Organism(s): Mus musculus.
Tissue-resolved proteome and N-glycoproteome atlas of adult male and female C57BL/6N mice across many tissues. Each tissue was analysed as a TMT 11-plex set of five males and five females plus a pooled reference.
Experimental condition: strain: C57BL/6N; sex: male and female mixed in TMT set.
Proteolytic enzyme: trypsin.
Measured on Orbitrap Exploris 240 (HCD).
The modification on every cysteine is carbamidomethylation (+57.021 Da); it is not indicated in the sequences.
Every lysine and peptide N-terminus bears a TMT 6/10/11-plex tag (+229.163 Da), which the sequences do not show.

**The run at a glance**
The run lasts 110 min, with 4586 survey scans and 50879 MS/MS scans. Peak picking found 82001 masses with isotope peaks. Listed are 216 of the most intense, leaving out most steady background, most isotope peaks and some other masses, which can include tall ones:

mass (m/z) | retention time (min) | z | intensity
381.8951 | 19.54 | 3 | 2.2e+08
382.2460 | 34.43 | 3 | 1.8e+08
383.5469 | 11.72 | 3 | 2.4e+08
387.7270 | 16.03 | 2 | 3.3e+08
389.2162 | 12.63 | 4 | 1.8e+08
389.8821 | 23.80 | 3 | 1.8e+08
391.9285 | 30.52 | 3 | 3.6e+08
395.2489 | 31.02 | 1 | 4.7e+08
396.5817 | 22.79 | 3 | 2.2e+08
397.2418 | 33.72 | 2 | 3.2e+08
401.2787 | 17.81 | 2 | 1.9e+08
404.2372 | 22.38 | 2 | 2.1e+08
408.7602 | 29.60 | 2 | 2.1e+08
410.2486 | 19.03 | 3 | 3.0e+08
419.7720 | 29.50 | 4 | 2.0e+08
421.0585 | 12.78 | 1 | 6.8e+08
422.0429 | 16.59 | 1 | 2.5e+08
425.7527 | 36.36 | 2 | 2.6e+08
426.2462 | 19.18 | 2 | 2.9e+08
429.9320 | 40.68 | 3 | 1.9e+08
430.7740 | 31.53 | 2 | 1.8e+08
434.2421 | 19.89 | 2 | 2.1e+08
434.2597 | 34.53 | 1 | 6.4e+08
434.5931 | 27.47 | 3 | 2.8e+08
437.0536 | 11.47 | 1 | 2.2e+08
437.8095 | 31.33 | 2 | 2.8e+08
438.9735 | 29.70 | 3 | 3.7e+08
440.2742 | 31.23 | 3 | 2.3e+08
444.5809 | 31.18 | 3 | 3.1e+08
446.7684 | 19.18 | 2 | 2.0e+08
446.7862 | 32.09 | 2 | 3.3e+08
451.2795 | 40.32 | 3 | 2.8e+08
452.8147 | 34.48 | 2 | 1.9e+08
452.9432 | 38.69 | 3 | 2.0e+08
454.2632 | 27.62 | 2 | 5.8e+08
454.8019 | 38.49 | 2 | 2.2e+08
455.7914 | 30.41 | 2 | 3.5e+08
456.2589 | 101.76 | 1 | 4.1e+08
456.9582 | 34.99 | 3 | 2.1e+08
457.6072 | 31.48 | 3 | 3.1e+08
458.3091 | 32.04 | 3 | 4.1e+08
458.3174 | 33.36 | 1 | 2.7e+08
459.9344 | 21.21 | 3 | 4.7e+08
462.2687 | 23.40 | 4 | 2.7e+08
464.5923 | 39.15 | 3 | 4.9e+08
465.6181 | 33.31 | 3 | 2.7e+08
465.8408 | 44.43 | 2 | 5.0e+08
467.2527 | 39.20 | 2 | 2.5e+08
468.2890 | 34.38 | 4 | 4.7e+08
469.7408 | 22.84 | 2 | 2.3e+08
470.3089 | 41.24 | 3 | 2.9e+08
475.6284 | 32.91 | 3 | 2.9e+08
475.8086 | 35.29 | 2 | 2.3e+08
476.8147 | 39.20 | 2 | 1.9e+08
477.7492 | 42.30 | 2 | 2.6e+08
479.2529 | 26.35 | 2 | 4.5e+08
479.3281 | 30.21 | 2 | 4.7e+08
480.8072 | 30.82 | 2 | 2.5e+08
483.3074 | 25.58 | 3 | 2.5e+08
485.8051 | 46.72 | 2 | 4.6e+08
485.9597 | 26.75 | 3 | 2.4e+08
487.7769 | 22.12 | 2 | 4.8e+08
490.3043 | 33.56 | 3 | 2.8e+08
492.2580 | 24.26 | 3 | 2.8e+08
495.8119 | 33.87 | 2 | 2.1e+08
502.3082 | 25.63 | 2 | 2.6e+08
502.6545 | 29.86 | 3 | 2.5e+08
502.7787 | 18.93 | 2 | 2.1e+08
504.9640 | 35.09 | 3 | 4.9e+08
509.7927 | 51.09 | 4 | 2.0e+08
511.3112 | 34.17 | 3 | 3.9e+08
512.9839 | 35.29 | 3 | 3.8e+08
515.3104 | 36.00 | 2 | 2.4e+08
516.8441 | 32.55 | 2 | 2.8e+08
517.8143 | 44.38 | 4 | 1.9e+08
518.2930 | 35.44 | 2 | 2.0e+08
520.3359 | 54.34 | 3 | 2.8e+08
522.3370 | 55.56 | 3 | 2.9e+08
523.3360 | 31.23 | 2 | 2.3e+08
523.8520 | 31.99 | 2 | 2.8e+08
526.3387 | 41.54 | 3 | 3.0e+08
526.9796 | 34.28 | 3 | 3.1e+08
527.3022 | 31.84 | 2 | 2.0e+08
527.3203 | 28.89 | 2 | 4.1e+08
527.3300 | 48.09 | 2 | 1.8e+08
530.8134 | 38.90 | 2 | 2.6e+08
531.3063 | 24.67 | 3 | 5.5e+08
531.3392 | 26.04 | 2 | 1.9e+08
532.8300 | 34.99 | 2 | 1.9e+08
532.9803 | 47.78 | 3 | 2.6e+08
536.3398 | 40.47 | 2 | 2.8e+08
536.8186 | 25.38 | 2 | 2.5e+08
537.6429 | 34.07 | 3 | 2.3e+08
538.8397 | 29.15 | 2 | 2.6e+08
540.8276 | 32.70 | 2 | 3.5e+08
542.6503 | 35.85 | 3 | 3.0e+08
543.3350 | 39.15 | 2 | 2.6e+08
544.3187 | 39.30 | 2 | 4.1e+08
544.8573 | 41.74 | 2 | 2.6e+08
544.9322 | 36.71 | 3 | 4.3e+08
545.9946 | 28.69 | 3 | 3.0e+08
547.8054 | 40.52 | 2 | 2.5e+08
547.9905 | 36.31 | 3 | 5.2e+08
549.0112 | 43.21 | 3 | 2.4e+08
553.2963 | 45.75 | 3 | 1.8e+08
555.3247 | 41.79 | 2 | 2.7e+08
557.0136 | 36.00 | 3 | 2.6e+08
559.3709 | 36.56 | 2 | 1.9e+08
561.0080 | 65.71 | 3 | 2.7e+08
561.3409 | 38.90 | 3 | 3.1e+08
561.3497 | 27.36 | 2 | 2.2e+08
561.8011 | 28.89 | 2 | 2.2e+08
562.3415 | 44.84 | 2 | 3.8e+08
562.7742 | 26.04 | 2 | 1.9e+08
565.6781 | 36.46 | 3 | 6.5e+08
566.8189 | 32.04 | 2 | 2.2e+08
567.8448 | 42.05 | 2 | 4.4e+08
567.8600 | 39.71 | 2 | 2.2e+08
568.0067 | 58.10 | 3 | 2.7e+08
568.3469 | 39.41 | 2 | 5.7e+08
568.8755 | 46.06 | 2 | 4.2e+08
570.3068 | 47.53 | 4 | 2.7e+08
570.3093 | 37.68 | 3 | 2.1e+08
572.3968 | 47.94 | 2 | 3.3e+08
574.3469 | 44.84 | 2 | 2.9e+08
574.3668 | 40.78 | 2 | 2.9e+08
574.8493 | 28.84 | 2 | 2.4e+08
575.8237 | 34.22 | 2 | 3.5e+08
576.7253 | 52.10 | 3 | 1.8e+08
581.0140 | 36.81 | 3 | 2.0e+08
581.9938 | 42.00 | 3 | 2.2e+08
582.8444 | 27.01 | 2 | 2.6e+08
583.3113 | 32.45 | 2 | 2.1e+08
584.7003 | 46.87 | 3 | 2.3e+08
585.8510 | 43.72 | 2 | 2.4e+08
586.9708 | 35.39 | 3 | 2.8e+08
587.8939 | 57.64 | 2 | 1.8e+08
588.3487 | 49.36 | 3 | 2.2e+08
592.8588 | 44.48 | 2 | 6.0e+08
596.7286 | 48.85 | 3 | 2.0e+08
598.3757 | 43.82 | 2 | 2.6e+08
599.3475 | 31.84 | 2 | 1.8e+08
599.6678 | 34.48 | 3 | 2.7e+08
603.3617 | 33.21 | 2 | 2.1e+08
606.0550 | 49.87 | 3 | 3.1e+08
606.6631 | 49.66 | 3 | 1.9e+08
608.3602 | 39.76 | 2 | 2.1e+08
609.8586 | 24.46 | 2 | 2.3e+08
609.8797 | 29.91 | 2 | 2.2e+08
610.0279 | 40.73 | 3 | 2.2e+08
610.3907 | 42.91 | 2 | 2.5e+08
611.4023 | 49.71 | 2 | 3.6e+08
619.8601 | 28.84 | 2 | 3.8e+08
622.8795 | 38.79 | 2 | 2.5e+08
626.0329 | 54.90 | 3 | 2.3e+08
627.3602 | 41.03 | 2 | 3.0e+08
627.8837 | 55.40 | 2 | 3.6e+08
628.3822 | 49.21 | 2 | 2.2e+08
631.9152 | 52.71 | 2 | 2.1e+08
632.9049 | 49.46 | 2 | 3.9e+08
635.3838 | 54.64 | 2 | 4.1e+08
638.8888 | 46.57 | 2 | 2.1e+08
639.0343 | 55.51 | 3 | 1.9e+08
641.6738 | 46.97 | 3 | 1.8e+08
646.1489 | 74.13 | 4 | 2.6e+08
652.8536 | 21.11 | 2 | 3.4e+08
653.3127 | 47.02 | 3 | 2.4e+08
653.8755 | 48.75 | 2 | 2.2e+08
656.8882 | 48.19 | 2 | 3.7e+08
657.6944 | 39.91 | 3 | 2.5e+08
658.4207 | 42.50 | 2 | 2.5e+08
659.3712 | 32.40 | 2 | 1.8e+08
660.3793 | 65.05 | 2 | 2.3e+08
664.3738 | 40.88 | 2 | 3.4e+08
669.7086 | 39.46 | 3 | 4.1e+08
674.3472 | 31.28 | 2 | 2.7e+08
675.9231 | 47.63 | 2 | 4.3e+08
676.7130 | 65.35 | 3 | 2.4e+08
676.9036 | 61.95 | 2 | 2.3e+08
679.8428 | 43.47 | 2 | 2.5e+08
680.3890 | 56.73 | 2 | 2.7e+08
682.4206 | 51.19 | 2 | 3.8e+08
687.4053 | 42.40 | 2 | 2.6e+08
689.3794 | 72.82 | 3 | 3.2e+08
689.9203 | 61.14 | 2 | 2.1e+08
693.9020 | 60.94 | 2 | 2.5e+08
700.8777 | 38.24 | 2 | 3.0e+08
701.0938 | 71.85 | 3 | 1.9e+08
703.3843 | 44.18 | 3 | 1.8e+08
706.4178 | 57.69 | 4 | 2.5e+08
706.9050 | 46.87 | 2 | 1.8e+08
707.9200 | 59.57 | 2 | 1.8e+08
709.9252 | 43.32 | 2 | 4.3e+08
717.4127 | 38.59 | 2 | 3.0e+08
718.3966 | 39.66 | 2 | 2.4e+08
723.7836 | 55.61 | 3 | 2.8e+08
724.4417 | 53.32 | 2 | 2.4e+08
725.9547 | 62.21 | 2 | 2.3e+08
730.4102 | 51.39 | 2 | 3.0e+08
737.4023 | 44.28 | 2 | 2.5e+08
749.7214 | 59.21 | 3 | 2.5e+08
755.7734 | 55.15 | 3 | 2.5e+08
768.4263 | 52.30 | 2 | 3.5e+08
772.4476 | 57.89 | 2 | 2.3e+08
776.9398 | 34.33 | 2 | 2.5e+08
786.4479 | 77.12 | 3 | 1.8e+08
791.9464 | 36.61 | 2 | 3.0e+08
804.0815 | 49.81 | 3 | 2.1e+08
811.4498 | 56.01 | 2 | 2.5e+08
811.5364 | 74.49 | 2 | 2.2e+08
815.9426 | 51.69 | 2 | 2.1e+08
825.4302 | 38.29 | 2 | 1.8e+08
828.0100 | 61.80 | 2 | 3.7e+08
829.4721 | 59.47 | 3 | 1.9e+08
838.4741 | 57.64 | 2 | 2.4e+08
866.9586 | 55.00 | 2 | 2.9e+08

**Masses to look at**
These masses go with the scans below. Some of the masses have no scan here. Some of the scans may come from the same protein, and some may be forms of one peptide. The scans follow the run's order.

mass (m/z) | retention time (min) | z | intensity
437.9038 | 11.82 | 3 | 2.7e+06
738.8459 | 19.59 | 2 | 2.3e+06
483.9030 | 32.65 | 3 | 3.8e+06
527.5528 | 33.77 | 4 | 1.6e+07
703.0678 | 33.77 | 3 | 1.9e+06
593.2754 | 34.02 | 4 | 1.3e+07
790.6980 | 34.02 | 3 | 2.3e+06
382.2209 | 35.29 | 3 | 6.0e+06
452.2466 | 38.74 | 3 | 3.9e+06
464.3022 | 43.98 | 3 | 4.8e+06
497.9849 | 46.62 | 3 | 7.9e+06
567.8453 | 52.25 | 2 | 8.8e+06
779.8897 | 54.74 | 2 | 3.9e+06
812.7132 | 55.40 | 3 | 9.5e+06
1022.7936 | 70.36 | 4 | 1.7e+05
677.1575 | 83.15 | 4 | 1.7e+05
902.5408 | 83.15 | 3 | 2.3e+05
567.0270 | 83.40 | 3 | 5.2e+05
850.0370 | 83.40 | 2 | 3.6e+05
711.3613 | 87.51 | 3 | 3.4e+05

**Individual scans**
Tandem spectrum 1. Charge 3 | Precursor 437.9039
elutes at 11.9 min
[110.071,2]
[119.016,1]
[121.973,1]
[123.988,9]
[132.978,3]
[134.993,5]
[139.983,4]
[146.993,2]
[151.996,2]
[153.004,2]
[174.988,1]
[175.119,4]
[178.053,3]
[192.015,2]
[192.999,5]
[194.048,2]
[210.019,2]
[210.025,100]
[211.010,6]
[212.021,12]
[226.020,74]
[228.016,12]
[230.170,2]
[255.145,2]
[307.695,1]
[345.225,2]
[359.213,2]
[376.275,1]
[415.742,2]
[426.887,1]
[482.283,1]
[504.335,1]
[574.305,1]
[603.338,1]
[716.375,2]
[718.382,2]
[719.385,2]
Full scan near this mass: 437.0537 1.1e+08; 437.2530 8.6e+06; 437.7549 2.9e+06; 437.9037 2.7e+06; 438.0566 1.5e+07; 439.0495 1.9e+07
Top hit: ESQQQHGLR
Estimated confidence: 90%
Peak annotations:
- 110.071: H immonium
- 175.119: y_1
- 230.170: whole tag
- 345.225: y_3
- 359.213: b_1
- 482.283: y_4
- 574.305: b_3

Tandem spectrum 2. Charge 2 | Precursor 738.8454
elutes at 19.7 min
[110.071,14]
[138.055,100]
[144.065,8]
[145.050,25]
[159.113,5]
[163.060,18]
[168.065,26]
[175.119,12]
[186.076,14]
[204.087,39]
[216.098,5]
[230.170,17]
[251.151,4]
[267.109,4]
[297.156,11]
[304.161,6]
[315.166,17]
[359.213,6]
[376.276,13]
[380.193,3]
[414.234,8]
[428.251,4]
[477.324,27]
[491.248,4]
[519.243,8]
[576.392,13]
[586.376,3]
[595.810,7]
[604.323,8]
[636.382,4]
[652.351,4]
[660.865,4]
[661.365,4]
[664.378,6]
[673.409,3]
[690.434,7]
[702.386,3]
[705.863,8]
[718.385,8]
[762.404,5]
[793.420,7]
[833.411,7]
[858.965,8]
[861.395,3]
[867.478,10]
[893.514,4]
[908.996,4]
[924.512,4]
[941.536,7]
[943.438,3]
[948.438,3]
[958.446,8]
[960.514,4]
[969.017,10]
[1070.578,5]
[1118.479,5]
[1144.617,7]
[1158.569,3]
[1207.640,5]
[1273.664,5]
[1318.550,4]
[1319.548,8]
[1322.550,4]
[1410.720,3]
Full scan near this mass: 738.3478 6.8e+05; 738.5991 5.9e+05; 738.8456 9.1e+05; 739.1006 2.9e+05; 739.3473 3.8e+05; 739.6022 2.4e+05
Top hit: ECPPTETEER
Estimated confidence: 90%
Peak annotations:
- 175.119: y_1
- 230.170: whole tag
- 304.161: y_2
- 359.213: b_1
- 491.248: a_2
- 519.243: b_2
- 861.395: y_7
- 943.438: b_6
- 958.446: y_8
- 1118.479: y_9

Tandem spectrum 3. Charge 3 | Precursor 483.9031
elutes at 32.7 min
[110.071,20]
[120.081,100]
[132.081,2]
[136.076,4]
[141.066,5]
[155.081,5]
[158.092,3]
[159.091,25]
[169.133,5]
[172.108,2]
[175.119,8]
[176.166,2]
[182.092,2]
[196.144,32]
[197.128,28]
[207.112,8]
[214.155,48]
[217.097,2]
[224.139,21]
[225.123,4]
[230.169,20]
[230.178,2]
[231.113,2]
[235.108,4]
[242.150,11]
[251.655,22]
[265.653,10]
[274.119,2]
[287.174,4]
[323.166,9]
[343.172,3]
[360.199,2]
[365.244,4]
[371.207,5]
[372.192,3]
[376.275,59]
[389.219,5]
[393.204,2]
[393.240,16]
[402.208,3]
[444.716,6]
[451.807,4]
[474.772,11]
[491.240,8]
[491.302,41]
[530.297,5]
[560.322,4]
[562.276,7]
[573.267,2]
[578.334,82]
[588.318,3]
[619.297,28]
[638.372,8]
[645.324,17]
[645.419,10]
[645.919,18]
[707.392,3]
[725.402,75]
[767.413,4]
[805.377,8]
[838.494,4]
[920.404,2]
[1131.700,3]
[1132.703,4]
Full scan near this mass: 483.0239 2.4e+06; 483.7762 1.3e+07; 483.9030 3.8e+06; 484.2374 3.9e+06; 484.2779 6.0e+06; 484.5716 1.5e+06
Top hit: YHDWGAMNAR
Estimated confidence: 99%
Peak annotations:
- 110.071: H immonium
- 136.076: Y immonium
- 158.092: y_1-NH3
- 159.091: W immonium
- 175.119: y_1
- 230.169: whole tag
- 265.653: b_2(2+)
- 323.166: b_3(2+)
- 343.172: y_3-NH3
- 360.199: y_3
- 444.716: b_5(2+)
- 491.240: y_4
- 530.297: b_2
- 562.276: y_5
- 619.297: y_6
- 645.324: b_3
- 805.377: y_7
- 920.404: y_8

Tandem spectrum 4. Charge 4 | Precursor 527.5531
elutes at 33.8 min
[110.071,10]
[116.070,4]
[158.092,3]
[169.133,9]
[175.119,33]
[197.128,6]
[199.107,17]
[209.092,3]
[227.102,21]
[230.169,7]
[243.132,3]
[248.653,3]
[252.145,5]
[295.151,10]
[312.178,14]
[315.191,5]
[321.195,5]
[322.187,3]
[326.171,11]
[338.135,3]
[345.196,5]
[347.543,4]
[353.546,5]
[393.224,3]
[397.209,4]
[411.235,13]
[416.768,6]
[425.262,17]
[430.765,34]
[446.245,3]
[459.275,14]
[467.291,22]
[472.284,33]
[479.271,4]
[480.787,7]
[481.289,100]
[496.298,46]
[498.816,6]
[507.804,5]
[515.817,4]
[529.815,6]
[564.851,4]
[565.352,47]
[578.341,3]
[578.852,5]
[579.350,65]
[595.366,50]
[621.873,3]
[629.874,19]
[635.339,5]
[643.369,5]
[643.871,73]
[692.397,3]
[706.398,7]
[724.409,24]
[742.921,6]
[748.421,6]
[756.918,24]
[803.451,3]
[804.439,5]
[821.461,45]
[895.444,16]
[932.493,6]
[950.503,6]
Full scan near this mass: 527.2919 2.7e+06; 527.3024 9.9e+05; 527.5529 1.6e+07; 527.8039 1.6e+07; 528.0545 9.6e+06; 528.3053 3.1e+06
Top hit: DTGKTPVEPEVAIHR
Estimated confidence: 99%
Peak annotations:
- 110.071: H immonium
- 158.092: y_1-NH3
- 169.133: PV-CO internal
- 175.119: y_1
- 197.128: PV internal
- 199.107: TP internal
- 209.092: EP-H2O internal
- 227.102: EP internal
- 230.169: whole tag
- 248.653: y_4(2+)
- 295.151: y_2-NH3
- 312.178: y_2
- 322.187: AIH internal
- 326.171: PVE internal
- 345.196: b_1
- 397.209: PEVA internal
- 411.235: y_7(2+)
- 425.262: y_3
- 430.765: b_4(2+)
- 446.245: b_2
- 472.284: b_5-H2O(2+)
- 479.271: y_4-NH3
- 481.289: b_5(2+)
- 496.298: y_4
- 529.815: b_6(2+)
- 578.341: y_5-NH3
- 579.350: b_7(2+)
- 595.366: y_5
- 643.871: b_8(2+)
- 692.397: b_9(2+)
- 706.398: y_6-H2O
- 724.409: y_6
- 756.918: b_10(2+)
- 803.451: y_7-H2O
- 804.439: y_7-NH3
- 821.461: y_7
- 932.493: y_8-H2O
- 950.503: y_8

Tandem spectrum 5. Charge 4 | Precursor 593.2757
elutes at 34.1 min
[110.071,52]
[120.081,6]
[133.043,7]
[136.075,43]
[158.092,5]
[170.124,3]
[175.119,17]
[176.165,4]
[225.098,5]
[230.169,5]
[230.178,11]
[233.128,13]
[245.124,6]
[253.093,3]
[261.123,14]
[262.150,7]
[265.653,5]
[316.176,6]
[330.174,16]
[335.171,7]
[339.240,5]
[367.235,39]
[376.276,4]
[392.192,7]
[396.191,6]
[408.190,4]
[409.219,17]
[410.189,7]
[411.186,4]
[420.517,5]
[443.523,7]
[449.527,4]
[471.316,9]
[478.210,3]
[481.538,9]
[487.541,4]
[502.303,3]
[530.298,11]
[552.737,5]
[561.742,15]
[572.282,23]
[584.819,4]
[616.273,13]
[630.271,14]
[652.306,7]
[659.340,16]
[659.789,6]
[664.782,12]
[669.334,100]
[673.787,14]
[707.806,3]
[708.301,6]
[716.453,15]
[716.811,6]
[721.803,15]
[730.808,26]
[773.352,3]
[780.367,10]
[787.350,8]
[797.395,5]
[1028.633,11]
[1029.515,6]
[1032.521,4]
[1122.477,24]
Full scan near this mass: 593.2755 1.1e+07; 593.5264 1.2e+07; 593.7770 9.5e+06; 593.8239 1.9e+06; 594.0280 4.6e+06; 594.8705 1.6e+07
Top hit: HYECSTDHSNLQPYFSR
Estimated confidence: 99%
Peak annotations:
- 110.071: H immonium
- 120.081: F immonium
- 133.043: C(cam) immonium
- 136.075: Y immonium
- 158.092: y_1-NH3
- 175.119: y_1
- 225.098: HS internal
- 230.169: whole tag
- 233.128: PY-CO internal
- 245.124: y_2-NH3
- 253.093: DH internal
- 261.123: PY internal
- 262.150: y_2
- 265.653: b_2(2+)
- 330.174: b_3(2+)
- 335.171: y_5(2+)
- 339.240: a_1
- 367.235: b_1
- 392.192: y_3-NH3
- 408.190: PYF internal
- 409.219: y_3
- 410.189: b_4(2+)
- 420.517: b_8(3+)
- 449.527: b_9(3+)
- 487.541: b_10(3+)
- 502.303: a_2
- 530.298: b_2
- 552.737: b_7-H2O(2+)
- 561.742: b_7(2+)
- 572.282: y_4
- 630.271: b_8(2+)
- 652.306: y_5-NH3
- 659.340: b_3
- 664.782: b_9-H2O(2+)
- 669.334: y_5
- 673.787: b_9(2+)
- 721.803: b_10-H2O(2+)
- 730.808: b_10(2+)
- 780.367: y_6-NH3
- 787.350: b_11(2+)
- 797.395: y_6
- 1122.477: b_7

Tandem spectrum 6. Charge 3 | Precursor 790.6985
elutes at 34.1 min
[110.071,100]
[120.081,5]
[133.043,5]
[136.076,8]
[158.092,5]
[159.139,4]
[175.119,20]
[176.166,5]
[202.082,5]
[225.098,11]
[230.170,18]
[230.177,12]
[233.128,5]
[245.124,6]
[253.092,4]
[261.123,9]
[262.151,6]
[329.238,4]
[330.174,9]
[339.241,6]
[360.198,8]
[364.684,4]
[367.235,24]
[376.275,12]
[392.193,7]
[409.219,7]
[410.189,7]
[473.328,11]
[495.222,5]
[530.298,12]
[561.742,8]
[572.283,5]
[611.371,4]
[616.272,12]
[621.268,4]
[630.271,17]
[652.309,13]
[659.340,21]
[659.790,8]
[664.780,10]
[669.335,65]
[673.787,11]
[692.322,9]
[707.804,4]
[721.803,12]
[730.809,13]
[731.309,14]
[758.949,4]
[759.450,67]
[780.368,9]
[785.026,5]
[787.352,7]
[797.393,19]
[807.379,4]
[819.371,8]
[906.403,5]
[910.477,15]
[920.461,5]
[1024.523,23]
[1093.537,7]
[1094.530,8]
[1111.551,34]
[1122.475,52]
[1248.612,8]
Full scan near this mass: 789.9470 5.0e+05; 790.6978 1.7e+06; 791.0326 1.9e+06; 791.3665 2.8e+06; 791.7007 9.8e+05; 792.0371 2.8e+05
Same neutral mass as scan 5, at another charge and at about the same time. The peaks in common include that scan's b_10(2+), b_11(2+), y_1, y_2, y_3, y_4, y_5 and y_6.
Top hit: HYECSTDHSNLQPYFSR
Estimated confidence: 99%
Peak annotations:
- 110.071: H immonium
- 120.081: F immonium
- 133.043: C(cam) immonium
- 136.076: Y immonium
- 158.092: y_1-NH3
- 175.119: y_1
- 202.082: SN internal
- 225.098: HS internal
- 230.170: whole tag
- 233.128: PY-CO internal
- 245.124: y_2-NH3
- 253.092: DH internal
- 261.123: PY internal
- 262.151: y_2
- 330.174: b_3(2+)
- 339.241: a_1
- 367.235: b_1
- 392.193: y_3-NH3
- 409.219: y_3
- 410.189: b_4(2+)
- 495.222: b_6-H2O(2+)
- 530.298: b_2
- 561.742: b_7(2+)
- 572.283: y_4
- 621.268: b_8-H2O(2+)
- 630.271: b_8(2+)
- 652.309: y_5-NH3
- 659.340: b_3
- 664.780: b_9-H2O(2+)
- 669.335: y_5
- 673.787: b_9(2+)
- 721.803: b_10-H2O(2+)
- 730.809: b_10(2+)
- 731.309: b_10(2+) M+1
- 780.368: y_6-NH3
- 785.026: precursor-NH3(3+)
- 787.352: b_11(2+)
- 797.393: y_6
- 819.371: b_4
- 906.403: b_5
- 910.477: y_7
- 1024.523: y_8
- 1093.537: y_9-H2O
- 1094.530: y_9-NH3
- 1111.551: y_9
- 1122.475: b_7
- 1248.612: y_10

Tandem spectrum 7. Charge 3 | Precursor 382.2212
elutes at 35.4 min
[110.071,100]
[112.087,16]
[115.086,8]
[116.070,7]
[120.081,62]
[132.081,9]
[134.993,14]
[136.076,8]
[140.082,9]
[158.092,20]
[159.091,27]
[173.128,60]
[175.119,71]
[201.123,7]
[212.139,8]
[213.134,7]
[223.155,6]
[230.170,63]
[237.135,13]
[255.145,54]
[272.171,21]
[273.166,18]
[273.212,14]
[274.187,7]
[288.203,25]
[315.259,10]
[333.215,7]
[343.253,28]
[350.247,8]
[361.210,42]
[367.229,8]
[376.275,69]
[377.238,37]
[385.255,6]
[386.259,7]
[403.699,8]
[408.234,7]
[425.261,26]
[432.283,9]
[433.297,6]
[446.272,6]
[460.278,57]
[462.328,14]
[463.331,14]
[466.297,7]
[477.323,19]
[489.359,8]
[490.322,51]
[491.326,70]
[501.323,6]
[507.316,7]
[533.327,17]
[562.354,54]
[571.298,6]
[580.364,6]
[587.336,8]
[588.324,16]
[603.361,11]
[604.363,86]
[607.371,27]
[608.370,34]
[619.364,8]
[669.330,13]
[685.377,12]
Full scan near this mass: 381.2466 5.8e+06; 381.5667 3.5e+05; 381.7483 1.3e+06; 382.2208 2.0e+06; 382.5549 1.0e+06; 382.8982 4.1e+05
Top hit: MVPYHIR
Estimated confidence: 99%
Peak annotations:
- 110.071: H immonium
- 112.087: R-NH3 immonium
- 136.076: Y immonium
- 158.092: y_1-NH3
- 175.119: y_1
- 213.134: y_3(2+)
- 230.170: whole tag
- 288.203: y_2
- 333.215: a_1
- 361.210: b_1
- 408.234: y_3-NH3
- 425.261: y_3
- 432.283: a_2
- 460.278: b_2
- 571.298: y_4-NH3
- 588.324: y_4
- 685.377: y_5

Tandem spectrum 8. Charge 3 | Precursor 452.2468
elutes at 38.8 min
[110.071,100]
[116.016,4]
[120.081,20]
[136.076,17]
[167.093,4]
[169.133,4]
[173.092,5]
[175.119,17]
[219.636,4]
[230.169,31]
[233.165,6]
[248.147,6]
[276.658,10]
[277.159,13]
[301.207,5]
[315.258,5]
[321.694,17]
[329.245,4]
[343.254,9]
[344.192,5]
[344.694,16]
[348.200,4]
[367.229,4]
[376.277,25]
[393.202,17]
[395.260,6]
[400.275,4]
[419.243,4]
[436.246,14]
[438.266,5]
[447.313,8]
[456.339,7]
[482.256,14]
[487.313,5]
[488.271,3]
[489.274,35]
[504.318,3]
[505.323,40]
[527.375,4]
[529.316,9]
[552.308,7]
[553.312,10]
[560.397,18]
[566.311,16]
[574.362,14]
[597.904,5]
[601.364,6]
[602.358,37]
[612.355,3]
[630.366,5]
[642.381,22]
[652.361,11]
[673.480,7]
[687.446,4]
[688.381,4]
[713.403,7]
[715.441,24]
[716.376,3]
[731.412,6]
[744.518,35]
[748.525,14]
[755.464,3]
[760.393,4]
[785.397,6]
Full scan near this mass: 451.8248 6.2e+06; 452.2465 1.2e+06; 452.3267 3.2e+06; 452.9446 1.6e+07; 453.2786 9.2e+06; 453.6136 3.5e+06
Top hit: HDLGHFMLR
Estimated confidence: 99%
Peak annotations:
- 110.071: H immonium
- 120.081: F immonium
- 175.119: y_1
- 230.169: whole tag
- 367.229: b_1
- 419.243: y_3
- 482.256: b_2
- 566.311: y_4
- 652.361: b_4
- 760.393: y_6

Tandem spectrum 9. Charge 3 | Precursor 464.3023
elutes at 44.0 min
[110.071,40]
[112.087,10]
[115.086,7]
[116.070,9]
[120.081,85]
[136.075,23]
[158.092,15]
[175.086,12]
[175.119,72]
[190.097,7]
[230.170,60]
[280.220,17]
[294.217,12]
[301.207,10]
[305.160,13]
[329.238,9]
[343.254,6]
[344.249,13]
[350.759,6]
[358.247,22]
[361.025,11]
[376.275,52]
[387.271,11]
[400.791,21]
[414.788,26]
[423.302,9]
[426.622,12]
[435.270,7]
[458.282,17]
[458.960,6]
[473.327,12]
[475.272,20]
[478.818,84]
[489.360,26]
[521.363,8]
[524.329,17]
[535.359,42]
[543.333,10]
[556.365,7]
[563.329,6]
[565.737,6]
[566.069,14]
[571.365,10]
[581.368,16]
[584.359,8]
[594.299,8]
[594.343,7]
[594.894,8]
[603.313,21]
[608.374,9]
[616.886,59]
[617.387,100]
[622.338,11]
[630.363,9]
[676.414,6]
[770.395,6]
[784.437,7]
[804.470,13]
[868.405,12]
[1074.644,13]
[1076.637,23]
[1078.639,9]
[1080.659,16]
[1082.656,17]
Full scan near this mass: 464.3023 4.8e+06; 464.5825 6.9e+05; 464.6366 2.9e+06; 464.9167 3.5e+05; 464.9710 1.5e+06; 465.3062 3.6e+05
Top hit: KQLQLFR
Estimated confidence: 99%
Peak annotations:
- 112.087: R-NH3 immonium
- 120.081: F immonium
- 158.092: y_1-NH3
- 175.119: y_1
- 230.170: whole tag
- 294.217: b_1(2+)
- 305.160: y_2-NH3
- 358.247: b_2(2+)
- 414.788: b_3(2+)
- 435.270: y_3
- 478.818: b_4(2+)
- 535.359: b_5(2+)
- 563.329: y_4
- 676.414: y_5
- 804.470: y_6

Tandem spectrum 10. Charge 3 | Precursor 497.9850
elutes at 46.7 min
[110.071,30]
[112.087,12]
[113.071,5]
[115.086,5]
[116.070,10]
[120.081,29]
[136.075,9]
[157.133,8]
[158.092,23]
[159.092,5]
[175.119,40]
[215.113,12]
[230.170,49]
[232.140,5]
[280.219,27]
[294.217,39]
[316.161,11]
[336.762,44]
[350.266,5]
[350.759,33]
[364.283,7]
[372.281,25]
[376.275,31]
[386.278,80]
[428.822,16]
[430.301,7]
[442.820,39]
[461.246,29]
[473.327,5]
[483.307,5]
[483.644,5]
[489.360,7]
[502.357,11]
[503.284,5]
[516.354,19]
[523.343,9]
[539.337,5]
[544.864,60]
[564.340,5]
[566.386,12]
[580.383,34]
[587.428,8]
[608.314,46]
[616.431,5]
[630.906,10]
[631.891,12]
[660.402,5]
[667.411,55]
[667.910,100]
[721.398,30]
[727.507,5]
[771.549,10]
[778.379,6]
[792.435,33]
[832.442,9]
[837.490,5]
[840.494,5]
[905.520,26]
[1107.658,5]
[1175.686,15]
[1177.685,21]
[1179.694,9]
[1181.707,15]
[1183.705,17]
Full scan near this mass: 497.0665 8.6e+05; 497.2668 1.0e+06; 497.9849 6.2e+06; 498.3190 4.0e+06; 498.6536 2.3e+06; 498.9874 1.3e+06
Top hit: KIAIFGATGR
Estimated confidence: 99%
Peak annotations:
- 112.087: R-NH3 immonium
- 120.081: F immonium
- 158.092: y_1-NH3
- 175.119: y_1
- 215.113: y_2-NH3
- 230.170: whole tag
- 232.140: y_2
- 294.217: b_1(2+)
- 316.161: y_3-NH3
- 350.759: b_2(2+)
- 386.278: b_3(2+)
- 442.820: b_4(2+)
- 461.246: y_5
- 516.354: b_5(2+)
- 544.864: b_6(2+)
- 580.383: b_7(2+)
- 587.428: b_1
- 608.314: y_6
- 630.906: b_8(2+)
- 721.398: y_7
- 771.549: b_3
- 792.435: y_8
- 905.520: y_9

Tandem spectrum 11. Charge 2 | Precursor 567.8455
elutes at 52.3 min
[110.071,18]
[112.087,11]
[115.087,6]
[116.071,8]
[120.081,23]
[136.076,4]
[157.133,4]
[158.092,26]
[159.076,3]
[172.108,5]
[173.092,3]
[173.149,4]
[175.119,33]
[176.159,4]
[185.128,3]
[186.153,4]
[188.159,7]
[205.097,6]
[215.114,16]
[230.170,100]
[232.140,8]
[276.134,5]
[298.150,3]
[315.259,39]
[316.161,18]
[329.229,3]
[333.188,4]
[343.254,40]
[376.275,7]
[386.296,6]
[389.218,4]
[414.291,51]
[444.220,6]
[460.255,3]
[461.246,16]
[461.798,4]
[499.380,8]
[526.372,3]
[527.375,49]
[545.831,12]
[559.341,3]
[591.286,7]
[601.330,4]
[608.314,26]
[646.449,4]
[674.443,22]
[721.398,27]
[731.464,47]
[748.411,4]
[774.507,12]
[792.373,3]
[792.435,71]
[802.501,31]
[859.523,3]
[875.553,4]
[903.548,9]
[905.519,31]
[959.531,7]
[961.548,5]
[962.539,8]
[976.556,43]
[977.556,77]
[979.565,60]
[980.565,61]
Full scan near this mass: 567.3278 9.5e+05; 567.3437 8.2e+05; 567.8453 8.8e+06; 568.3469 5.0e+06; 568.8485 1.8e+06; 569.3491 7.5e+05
Relative to scan 10, the neutral mass is about 357.26 Da lighter. The peaks in common include scan 10's y_1, y_2, y_5, y_6, y_7 and y_8. Shifted by that mass: scan 10's b_3 to 414.291 (b_2 here).
Top hit: IAIFGATGR
Estimated confidence: 99%
Peak annotations:
- 112.087: R-NH3 immonium
- 120.081: F immonium
- 157.133: AI-CO internal
- 158.092: y_1-NH3
- 159.076: TG internal
- 173.092: AT internal
- 175.119: y_1
- 185.128: AI internal
- 205.097: FG internal
- 215.114: y_2-NH3
- 230.170: whole tag
- 232.140: y_2
- 276.134: FGA internal
- 315.259: a_1
- 316.161: y_3-NH3
- 333.188: y_3
- 343.254: b_1
- 386.296: a_2
- 389.218: AIFG internal
- 414.291: b_2
- 444.220: y_5-NH3
- 461.246: y_5
- 499.380: a_3
- 527.375: b_3
- 591.286: y_6-NH3
- 608.314: y_6
- 646.449: a_4
- 674.443: b_4
- 721.398: y_7
- 731.464: b_5
- 774.507: a_6
- 792.435: y_8
- 802.501: b_6
- 875.553: a_7
- 903.548: b_7

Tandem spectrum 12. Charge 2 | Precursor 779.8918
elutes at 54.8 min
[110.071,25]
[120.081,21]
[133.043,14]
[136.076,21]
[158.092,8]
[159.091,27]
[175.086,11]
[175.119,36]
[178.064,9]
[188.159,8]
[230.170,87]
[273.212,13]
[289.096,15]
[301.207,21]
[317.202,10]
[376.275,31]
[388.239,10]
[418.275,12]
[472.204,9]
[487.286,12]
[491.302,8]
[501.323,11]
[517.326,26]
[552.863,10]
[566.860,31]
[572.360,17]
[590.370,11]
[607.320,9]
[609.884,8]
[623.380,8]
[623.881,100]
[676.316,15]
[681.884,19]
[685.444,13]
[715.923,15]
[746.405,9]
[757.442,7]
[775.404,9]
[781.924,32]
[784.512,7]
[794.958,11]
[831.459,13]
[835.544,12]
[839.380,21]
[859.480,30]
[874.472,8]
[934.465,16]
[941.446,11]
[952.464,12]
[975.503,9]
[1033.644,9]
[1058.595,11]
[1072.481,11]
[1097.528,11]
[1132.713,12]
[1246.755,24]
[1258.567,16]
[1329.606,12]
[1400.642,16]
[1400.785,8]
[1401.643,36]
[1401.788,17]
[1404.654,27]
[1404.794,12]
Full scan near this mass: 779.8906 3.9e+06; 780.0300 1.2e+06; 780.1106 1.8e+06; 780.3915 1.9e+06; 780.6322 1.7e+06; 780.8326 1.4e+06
Top hit: GMEEYIPSTFR
Estimated confidence: 90%
Peak annotations:
- 120.081: F immonium
- 136.076: Y immonium
- 158.092: y_1-NH3
- 175.119: y_1
- 230.170: whole tag
- 607.320: y_5
- 676.316: b_4
- 839.380: b_5
- 952.464: b_6

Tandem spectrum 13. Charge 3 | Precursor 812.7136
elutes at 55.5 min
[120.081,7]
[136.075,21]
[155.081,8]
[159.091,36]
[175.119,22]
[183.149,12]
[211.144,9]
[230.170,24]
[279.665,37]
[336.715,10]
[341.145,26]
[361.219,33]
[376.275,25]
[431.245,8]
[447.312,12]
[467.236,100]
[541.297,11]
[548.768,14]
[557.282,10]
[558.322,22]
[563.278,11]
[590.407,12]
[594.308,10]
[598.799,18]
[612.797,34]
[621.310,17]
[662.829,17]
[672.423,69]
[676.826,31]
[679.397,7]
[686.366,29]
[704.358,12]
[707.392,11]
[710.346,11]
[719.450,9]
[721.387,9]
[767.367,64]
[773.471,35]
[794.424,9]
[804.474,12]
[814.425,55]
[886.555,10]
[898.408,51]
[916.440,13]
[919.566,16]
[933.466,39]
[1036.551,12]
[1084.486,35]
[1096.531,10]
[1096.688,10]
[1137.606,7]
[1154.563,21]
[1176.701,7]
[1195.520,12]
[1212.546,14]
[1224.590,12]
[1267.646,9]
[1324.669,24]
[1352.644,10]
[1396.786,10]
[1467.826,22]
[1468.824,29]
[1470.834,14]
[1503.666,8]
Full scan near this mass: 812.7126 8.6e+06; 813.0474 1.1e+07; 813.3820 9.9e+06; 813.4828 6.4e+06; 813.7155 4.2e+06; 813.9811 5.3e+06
Top hit: RGDYPDYQQWMGFSDSVR
Estimated confidence: 99%
Peak annotations:
- 120.081: F immonium
- 136.075: Y immonium
- 159.091: W immonium
- 175.119: y_1
- 230.170: whole tag
- 279.665: b_3(2+)
- 361.219: y_3
- 467.236: b_6(2+)
- 541.297: b_3-NH3
- 548.768: b_7(2+)
- 558.322: b_3
- 563.278: y_5
- 612.797: b_8(2+)
- 676.826: b_9(2+)
- 704.358: b_4-NH3
- 710.346: y_6
- 721.387: b_4
- 767.367: y_7
- 898.408: y_8
- 916.440: b_6-NH3
- 933.466: b_6
- 1084.486: y_9
- 1096.531: b_7
- 1195.520: y_10-NH3
- 1212.546: y_10
- 1224.590: b_8
- 1352.644: b_9
- 1503.666: y_12
Likely co-fragmented peptide: GYSGISLETLK [z=2] - y_1 376.275, y_3 590.407, b_4 594.308, b_5 707.392, y_4 719.450, b_6 794.424, y_6 919.566, b_8 1036.551, b_9 1137.606, y_9 1176.701

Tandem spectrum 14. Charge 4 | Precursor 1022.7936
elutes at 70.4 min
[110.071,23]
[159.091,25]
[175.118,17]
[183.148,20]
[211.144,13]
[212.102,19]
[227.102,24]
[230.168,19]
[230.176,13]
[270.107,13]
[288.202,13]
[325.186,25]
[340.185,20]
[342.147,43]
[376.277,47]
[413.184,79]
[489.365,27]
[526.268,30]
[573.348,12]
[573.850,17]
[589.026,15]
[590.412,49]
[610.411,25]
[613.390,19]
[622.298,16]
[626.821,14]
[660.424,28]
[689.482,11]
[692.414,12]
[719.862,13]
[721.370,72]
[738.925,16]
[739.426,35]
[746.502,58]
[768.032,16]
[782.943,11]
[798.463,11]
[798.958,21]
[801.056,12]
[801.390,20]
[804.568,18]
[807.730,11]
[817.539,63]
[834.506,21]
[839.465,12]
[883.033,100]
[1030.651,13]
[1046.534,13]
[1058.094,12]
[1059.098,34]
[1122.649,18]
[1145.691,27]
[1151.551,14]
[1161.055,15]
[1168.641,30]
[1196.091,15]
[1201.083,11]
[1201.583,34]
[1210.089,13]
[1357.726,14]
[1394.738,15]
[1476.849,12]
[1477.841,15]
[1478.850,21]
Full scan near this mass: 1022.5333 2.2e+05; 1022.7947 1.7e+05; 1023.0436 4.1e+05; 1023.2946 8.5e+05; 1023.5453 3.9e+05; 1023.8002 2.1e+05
Top hit: LGVNPTSCHGWVLGEHGDSSVPIWSGVNVAGVTLK
Estimated confidence: 90%
Peak annotations:
- 110.071: H immonium
- 159.091: W immonium
- 376.277: y_1
- 489.365: y_2
- 590.412: y_3
- 613.390: b_4
- 626.821: b_10(2+)
- 689.482: y_4
- 719.862: b_11(2+)
- 746.502: y_5
- 817.539: y_6
- 1030.651: y_8
- 1058.094: y_19(2+)
- 1151.551: b_20-H2O(2+)
- 1201.083: b_21-H2O(2+)
- 1201.583: b_21-NH3(2+)
- 1210.089: b_21(2+)

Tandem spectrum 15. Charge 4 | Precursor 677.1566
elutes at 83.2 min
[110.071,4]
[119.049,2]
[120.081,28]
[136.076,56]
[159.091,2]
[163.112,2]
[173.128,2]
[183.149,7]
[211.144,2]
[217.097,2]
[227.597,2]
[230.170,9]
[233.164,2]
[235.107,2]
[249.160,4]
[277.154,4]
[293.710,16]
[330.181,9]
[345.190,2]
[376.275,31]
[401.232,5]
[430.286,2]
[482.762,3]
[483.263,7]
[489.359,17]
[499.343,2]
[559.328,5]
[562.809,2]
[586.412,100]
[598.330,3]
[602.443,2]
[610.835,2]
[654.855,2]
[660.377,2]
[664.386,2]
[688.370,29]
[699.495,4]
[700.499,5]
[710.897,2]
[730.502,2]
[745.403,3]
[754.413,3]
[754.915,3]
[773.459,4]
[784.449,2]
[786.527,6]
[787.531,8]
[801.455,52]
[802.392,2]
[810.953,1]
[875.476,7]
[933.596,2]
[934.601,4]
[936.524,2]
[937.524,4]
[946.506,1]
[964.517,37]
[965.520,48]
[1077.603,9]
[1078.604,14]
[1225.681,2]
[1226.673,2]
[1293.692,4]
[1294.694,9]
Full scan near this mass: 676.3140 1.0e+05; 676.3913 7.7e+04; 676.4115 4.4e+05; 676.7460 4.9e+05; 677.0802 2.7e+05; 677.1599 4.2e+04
Top hit: ANKEFGDSLSLEILQIIK
Estimated confidence: 99%
Peak annotations:
- 120.081: F immonium
- 230.170: whole tag
- 376.275: y_1
- 489.359: y_2
- 602.443: y_3
- 610.835: b_7(2+)
- 710.897: b_9(2+)
- 730.502: y_4
- 745.403: b_10-H2O(2+)
- 754.413: b_10(2+)
- 754.915: b_10(2+) M+1
- 810.953: b_11(2+)
- 875.476: b_12(2+)

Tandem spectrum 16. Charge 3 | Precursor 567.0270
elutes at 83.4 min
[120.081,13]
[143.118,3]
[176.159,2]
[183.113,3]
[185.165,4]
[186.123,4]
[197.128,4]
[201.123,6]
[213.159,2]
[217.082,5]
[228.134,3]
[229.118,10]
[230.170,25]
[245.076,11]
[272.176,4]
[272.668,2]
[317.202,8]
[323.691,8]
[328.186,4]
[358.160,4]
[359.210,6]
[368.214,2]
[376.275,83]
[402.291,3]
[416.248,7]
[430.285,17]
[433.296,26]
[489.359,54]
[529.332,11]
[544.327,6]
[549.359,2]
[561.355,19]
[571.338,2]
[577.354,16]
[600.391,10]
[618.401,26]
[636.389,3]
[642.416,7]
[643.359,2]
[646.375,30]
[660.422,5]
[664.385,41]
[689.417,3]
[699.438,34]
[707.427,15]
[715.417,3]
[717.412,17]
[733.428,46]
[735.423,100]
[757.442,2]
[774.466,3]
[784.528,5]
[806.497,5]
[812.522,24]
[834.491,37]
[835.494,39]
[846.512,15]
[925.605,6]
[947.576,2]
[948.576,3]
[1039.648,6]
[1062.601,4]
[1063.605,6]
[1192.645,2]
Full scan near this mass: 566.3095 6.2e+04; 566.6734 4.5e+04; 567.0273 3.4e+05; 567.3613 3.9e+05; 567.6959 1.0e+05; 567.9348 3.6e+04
Top hit: WLLGLLNVQGK
Estimated confidence: 99%
Peak annotations:
- 230.170: whole tag
- 272.668: y_3-NH3(2+)
- 376.275: y_1
- 416.248: b_1
- 433.296: y_2
- 529.332: b_2
- 544.327: y_3-NH3
- 561.355: y_3
- 577.354: y_9-NH3(2+)
- 642.416: b_3
- 660.422: y_4
- 699.438: b_4
- 757.442: y_5-NH3
- 774.466: y_5
- 784.528: a_5
- 812.522: b_5
- 925.605: b_6
- 1039.648: b_7

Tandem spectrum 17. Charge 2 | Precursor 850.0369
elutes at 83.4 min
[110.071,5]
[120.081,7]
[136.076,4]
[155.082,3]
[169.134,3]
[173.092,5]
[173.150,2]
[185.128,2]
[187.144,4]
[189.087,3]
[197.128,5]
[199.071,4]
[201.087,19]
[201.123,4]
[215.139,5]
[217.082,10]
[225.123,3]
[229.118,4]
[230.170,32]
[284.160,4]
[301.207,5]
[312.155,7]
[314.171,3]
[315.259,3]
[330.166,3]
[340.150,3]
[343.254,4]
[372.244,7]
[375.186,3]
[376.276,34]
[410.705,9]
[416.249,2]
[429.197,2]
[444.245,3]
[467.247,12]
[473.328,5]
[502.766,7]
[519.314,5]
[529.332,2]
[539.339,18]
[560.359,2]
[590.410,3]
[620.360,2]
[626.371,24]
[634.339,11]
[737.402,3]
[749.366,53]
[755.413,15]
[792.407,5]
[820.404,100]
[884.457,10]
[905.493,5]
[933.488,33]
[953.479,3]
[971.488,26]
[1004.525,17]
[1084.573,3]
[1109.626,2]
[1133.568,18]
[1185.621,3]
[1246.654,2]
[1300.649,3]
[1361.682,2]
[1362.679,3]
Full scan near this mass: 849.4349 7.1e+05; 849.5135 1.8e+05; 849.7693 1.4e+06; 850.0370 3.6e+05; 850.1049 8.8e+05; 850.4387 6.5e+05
The same neutral mass as scan 16, at another charge and at about the same time. Shared peaks include that scan's b_1, b_2 and y_1.
Top hit: WLLGLLNVQGK
Estimated confidence: 90%
Peak annotations:
- 230.170: whole tag
- 376.276: y_1
- 416.249: b_1
- 529.332: b_2
Likely co-fragmented peptide: AAFDDAIAELDTLSEESYK [z=3] - b_2 372.244, b_3 519.314, y_2 539.339, y_3 626.371, b_4 634.339, b_5 749.366, y_4 755.413, b_6 820.404, y_5 884.457, b_7 933.488, y_6 971.488, b_8 1004.525, y_7 1084.573, b_9 1133.568, y_8 1185.621, b_10 1246.654, y_9 1300.649, b_11 1361.682

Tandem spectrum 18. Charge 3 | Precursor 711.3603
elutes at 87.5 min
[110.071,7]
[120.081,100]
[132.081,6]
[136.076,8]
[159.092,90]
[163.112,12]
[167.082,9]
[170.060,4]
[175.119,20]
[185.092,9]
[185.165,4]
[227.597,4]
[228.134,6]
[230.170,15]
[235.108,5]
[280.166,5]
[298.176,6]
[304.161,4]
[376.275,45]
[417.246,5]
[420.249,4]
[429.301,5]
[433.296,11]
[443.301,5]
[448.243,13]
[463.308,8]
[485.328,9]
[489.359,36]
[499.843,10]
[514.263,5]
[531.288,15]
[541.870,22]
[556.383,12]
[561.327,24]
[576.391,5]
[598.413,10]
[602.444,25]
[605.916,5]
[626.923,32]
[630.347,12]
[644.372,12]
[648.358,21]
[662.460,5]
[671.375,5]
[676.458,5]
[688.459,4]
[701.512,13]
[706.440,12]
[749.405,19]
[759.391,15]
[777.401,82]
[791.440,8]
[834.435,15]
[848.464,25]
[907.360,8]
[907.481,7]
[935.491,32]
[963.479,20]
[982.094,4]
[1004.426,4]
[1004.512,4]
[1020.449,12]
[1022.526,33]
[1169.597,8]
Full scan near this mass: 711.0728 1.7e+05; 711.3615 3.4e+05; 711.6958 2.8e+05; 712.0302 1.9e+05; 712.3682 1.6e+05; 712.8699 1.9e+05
Top hit: SMLSEWFSSGFLNLER
Estimated confidence: 99%
Peak annotations:
- 120.081: F immonium
- 159.092: W immonium
- 175.119: y_1
- 228.134: LN internal
- 230.170: whole tag
- 235.108: FS internal
- 304.161: y_2
- 417.246: y_3
- 420.249: a_2
- 448.243: b_2
- 514.263: y_4-NH3
- 531.288: y_4
- 561.327: b_3
- 630.347: b_4-H2O
- 644.372: y_5
- 648.358: b_4
- 749.405: a_5
- 759.391: b_5-H2O
- 777.401: b_5
- 791.440: y_6
- 848.464: y_7
- 935.491: y_8
- 963.479: b_6
- 1004.512: y_9-H2O
- 1022.526: y_9
- 1169.597: y_10

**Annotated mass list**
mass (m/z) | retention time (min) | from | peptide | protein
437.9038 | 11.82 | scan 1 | ESQQQHGLR | Srp68
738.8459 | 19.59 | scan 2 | ECPPTETEER | Mlycd
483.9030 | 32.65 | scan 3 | YHDWGAMNAR | Crygd (or a close relative)
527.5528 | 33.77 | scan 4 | DTGKTPVEPEVAIHR | Rps20
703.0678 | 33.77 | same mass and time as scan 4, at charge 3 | DTGKTPVEPEVAIHR | Rps20
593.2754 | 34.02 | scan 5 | HYECSTDHSNLQPYFSR | Crygd (or a close relative)
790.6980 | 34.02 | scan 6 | HYECSTDHSNLQPYFSR | Crygd (or a close relative)
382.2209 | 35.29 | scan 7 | MVPYHIR | Nat8f1 (or a close relative)
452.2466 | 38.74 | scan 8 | HDLGHFMLR | Blvrb
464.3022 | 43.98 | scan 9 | KQLQLFR | Nat8f1 (or a close relative)
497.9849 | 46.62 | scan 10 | KIAIFGATGR | Blvrb
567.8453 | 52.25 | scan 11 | IAIFGATGR | Blvrb
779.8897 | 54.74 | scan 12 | GMEEYIPSTFR | Nat8f1
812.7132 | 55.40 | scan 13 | RGDYPDYQQWMGFSDSVR | Crygd (or a close relative)
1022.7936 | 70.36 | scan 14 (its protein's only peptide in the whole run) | LGVNPTSCHGWVLGEHGDSSVPIWSGVNVAGVTLK | Ldhc (rests on one peptide)
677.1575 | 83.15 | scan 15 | ANKEFGDSLSLEILQIIK | Srp68
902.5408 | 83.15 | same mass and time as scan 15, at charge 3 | ANKEFGDSLSLEILQIIK | Srp68
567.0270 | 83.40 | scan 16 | WLLGLLNVQGK | Mlycd
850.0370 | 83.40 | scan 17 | WLLGLLNVQGK | Mlycd
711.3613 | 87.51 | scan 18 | SMLSEWFSSGFLNLER | Mlycd

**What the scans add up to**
- Scans 1 and 15: 2 peptides of Signal recognition particle subunit SRP68 (Srp68, Q8BMA6). These scans cover residues 49-75 of its 625 residues.
- Scans 2, 16, 17 and 18: 3 peptides of Malonyl-CoA decarboxylase, mitochondrial (Mlycd, Q99J39). These scans cover residues 183-198, 270-279 and 336-346 of its 492 residues.
- Scans 3, 5, 6 and 13: 3 peptides of Gamma-crystallin D (Crygd, P04342). These scans cover residues 16-32, 60-77 and 154-163 of its 174 residues. Each could also come from a close relative.
- Scans 7, 9 and 12: 3 peptides of N-acetyltransferase 8F1 (Nat8f1, Q9JIZ0). These scans cover residues 1-7, 24-34 and 135-141 of its 222 residues. 2 of the peptides could also come from a close relative.
- Scans 8, 10 and 11: 3 peptides of Flavin reductase (NADPH) (Blvrb, Q923D2). These scans cover residues 5-14 and 179-187 of its 206 residues.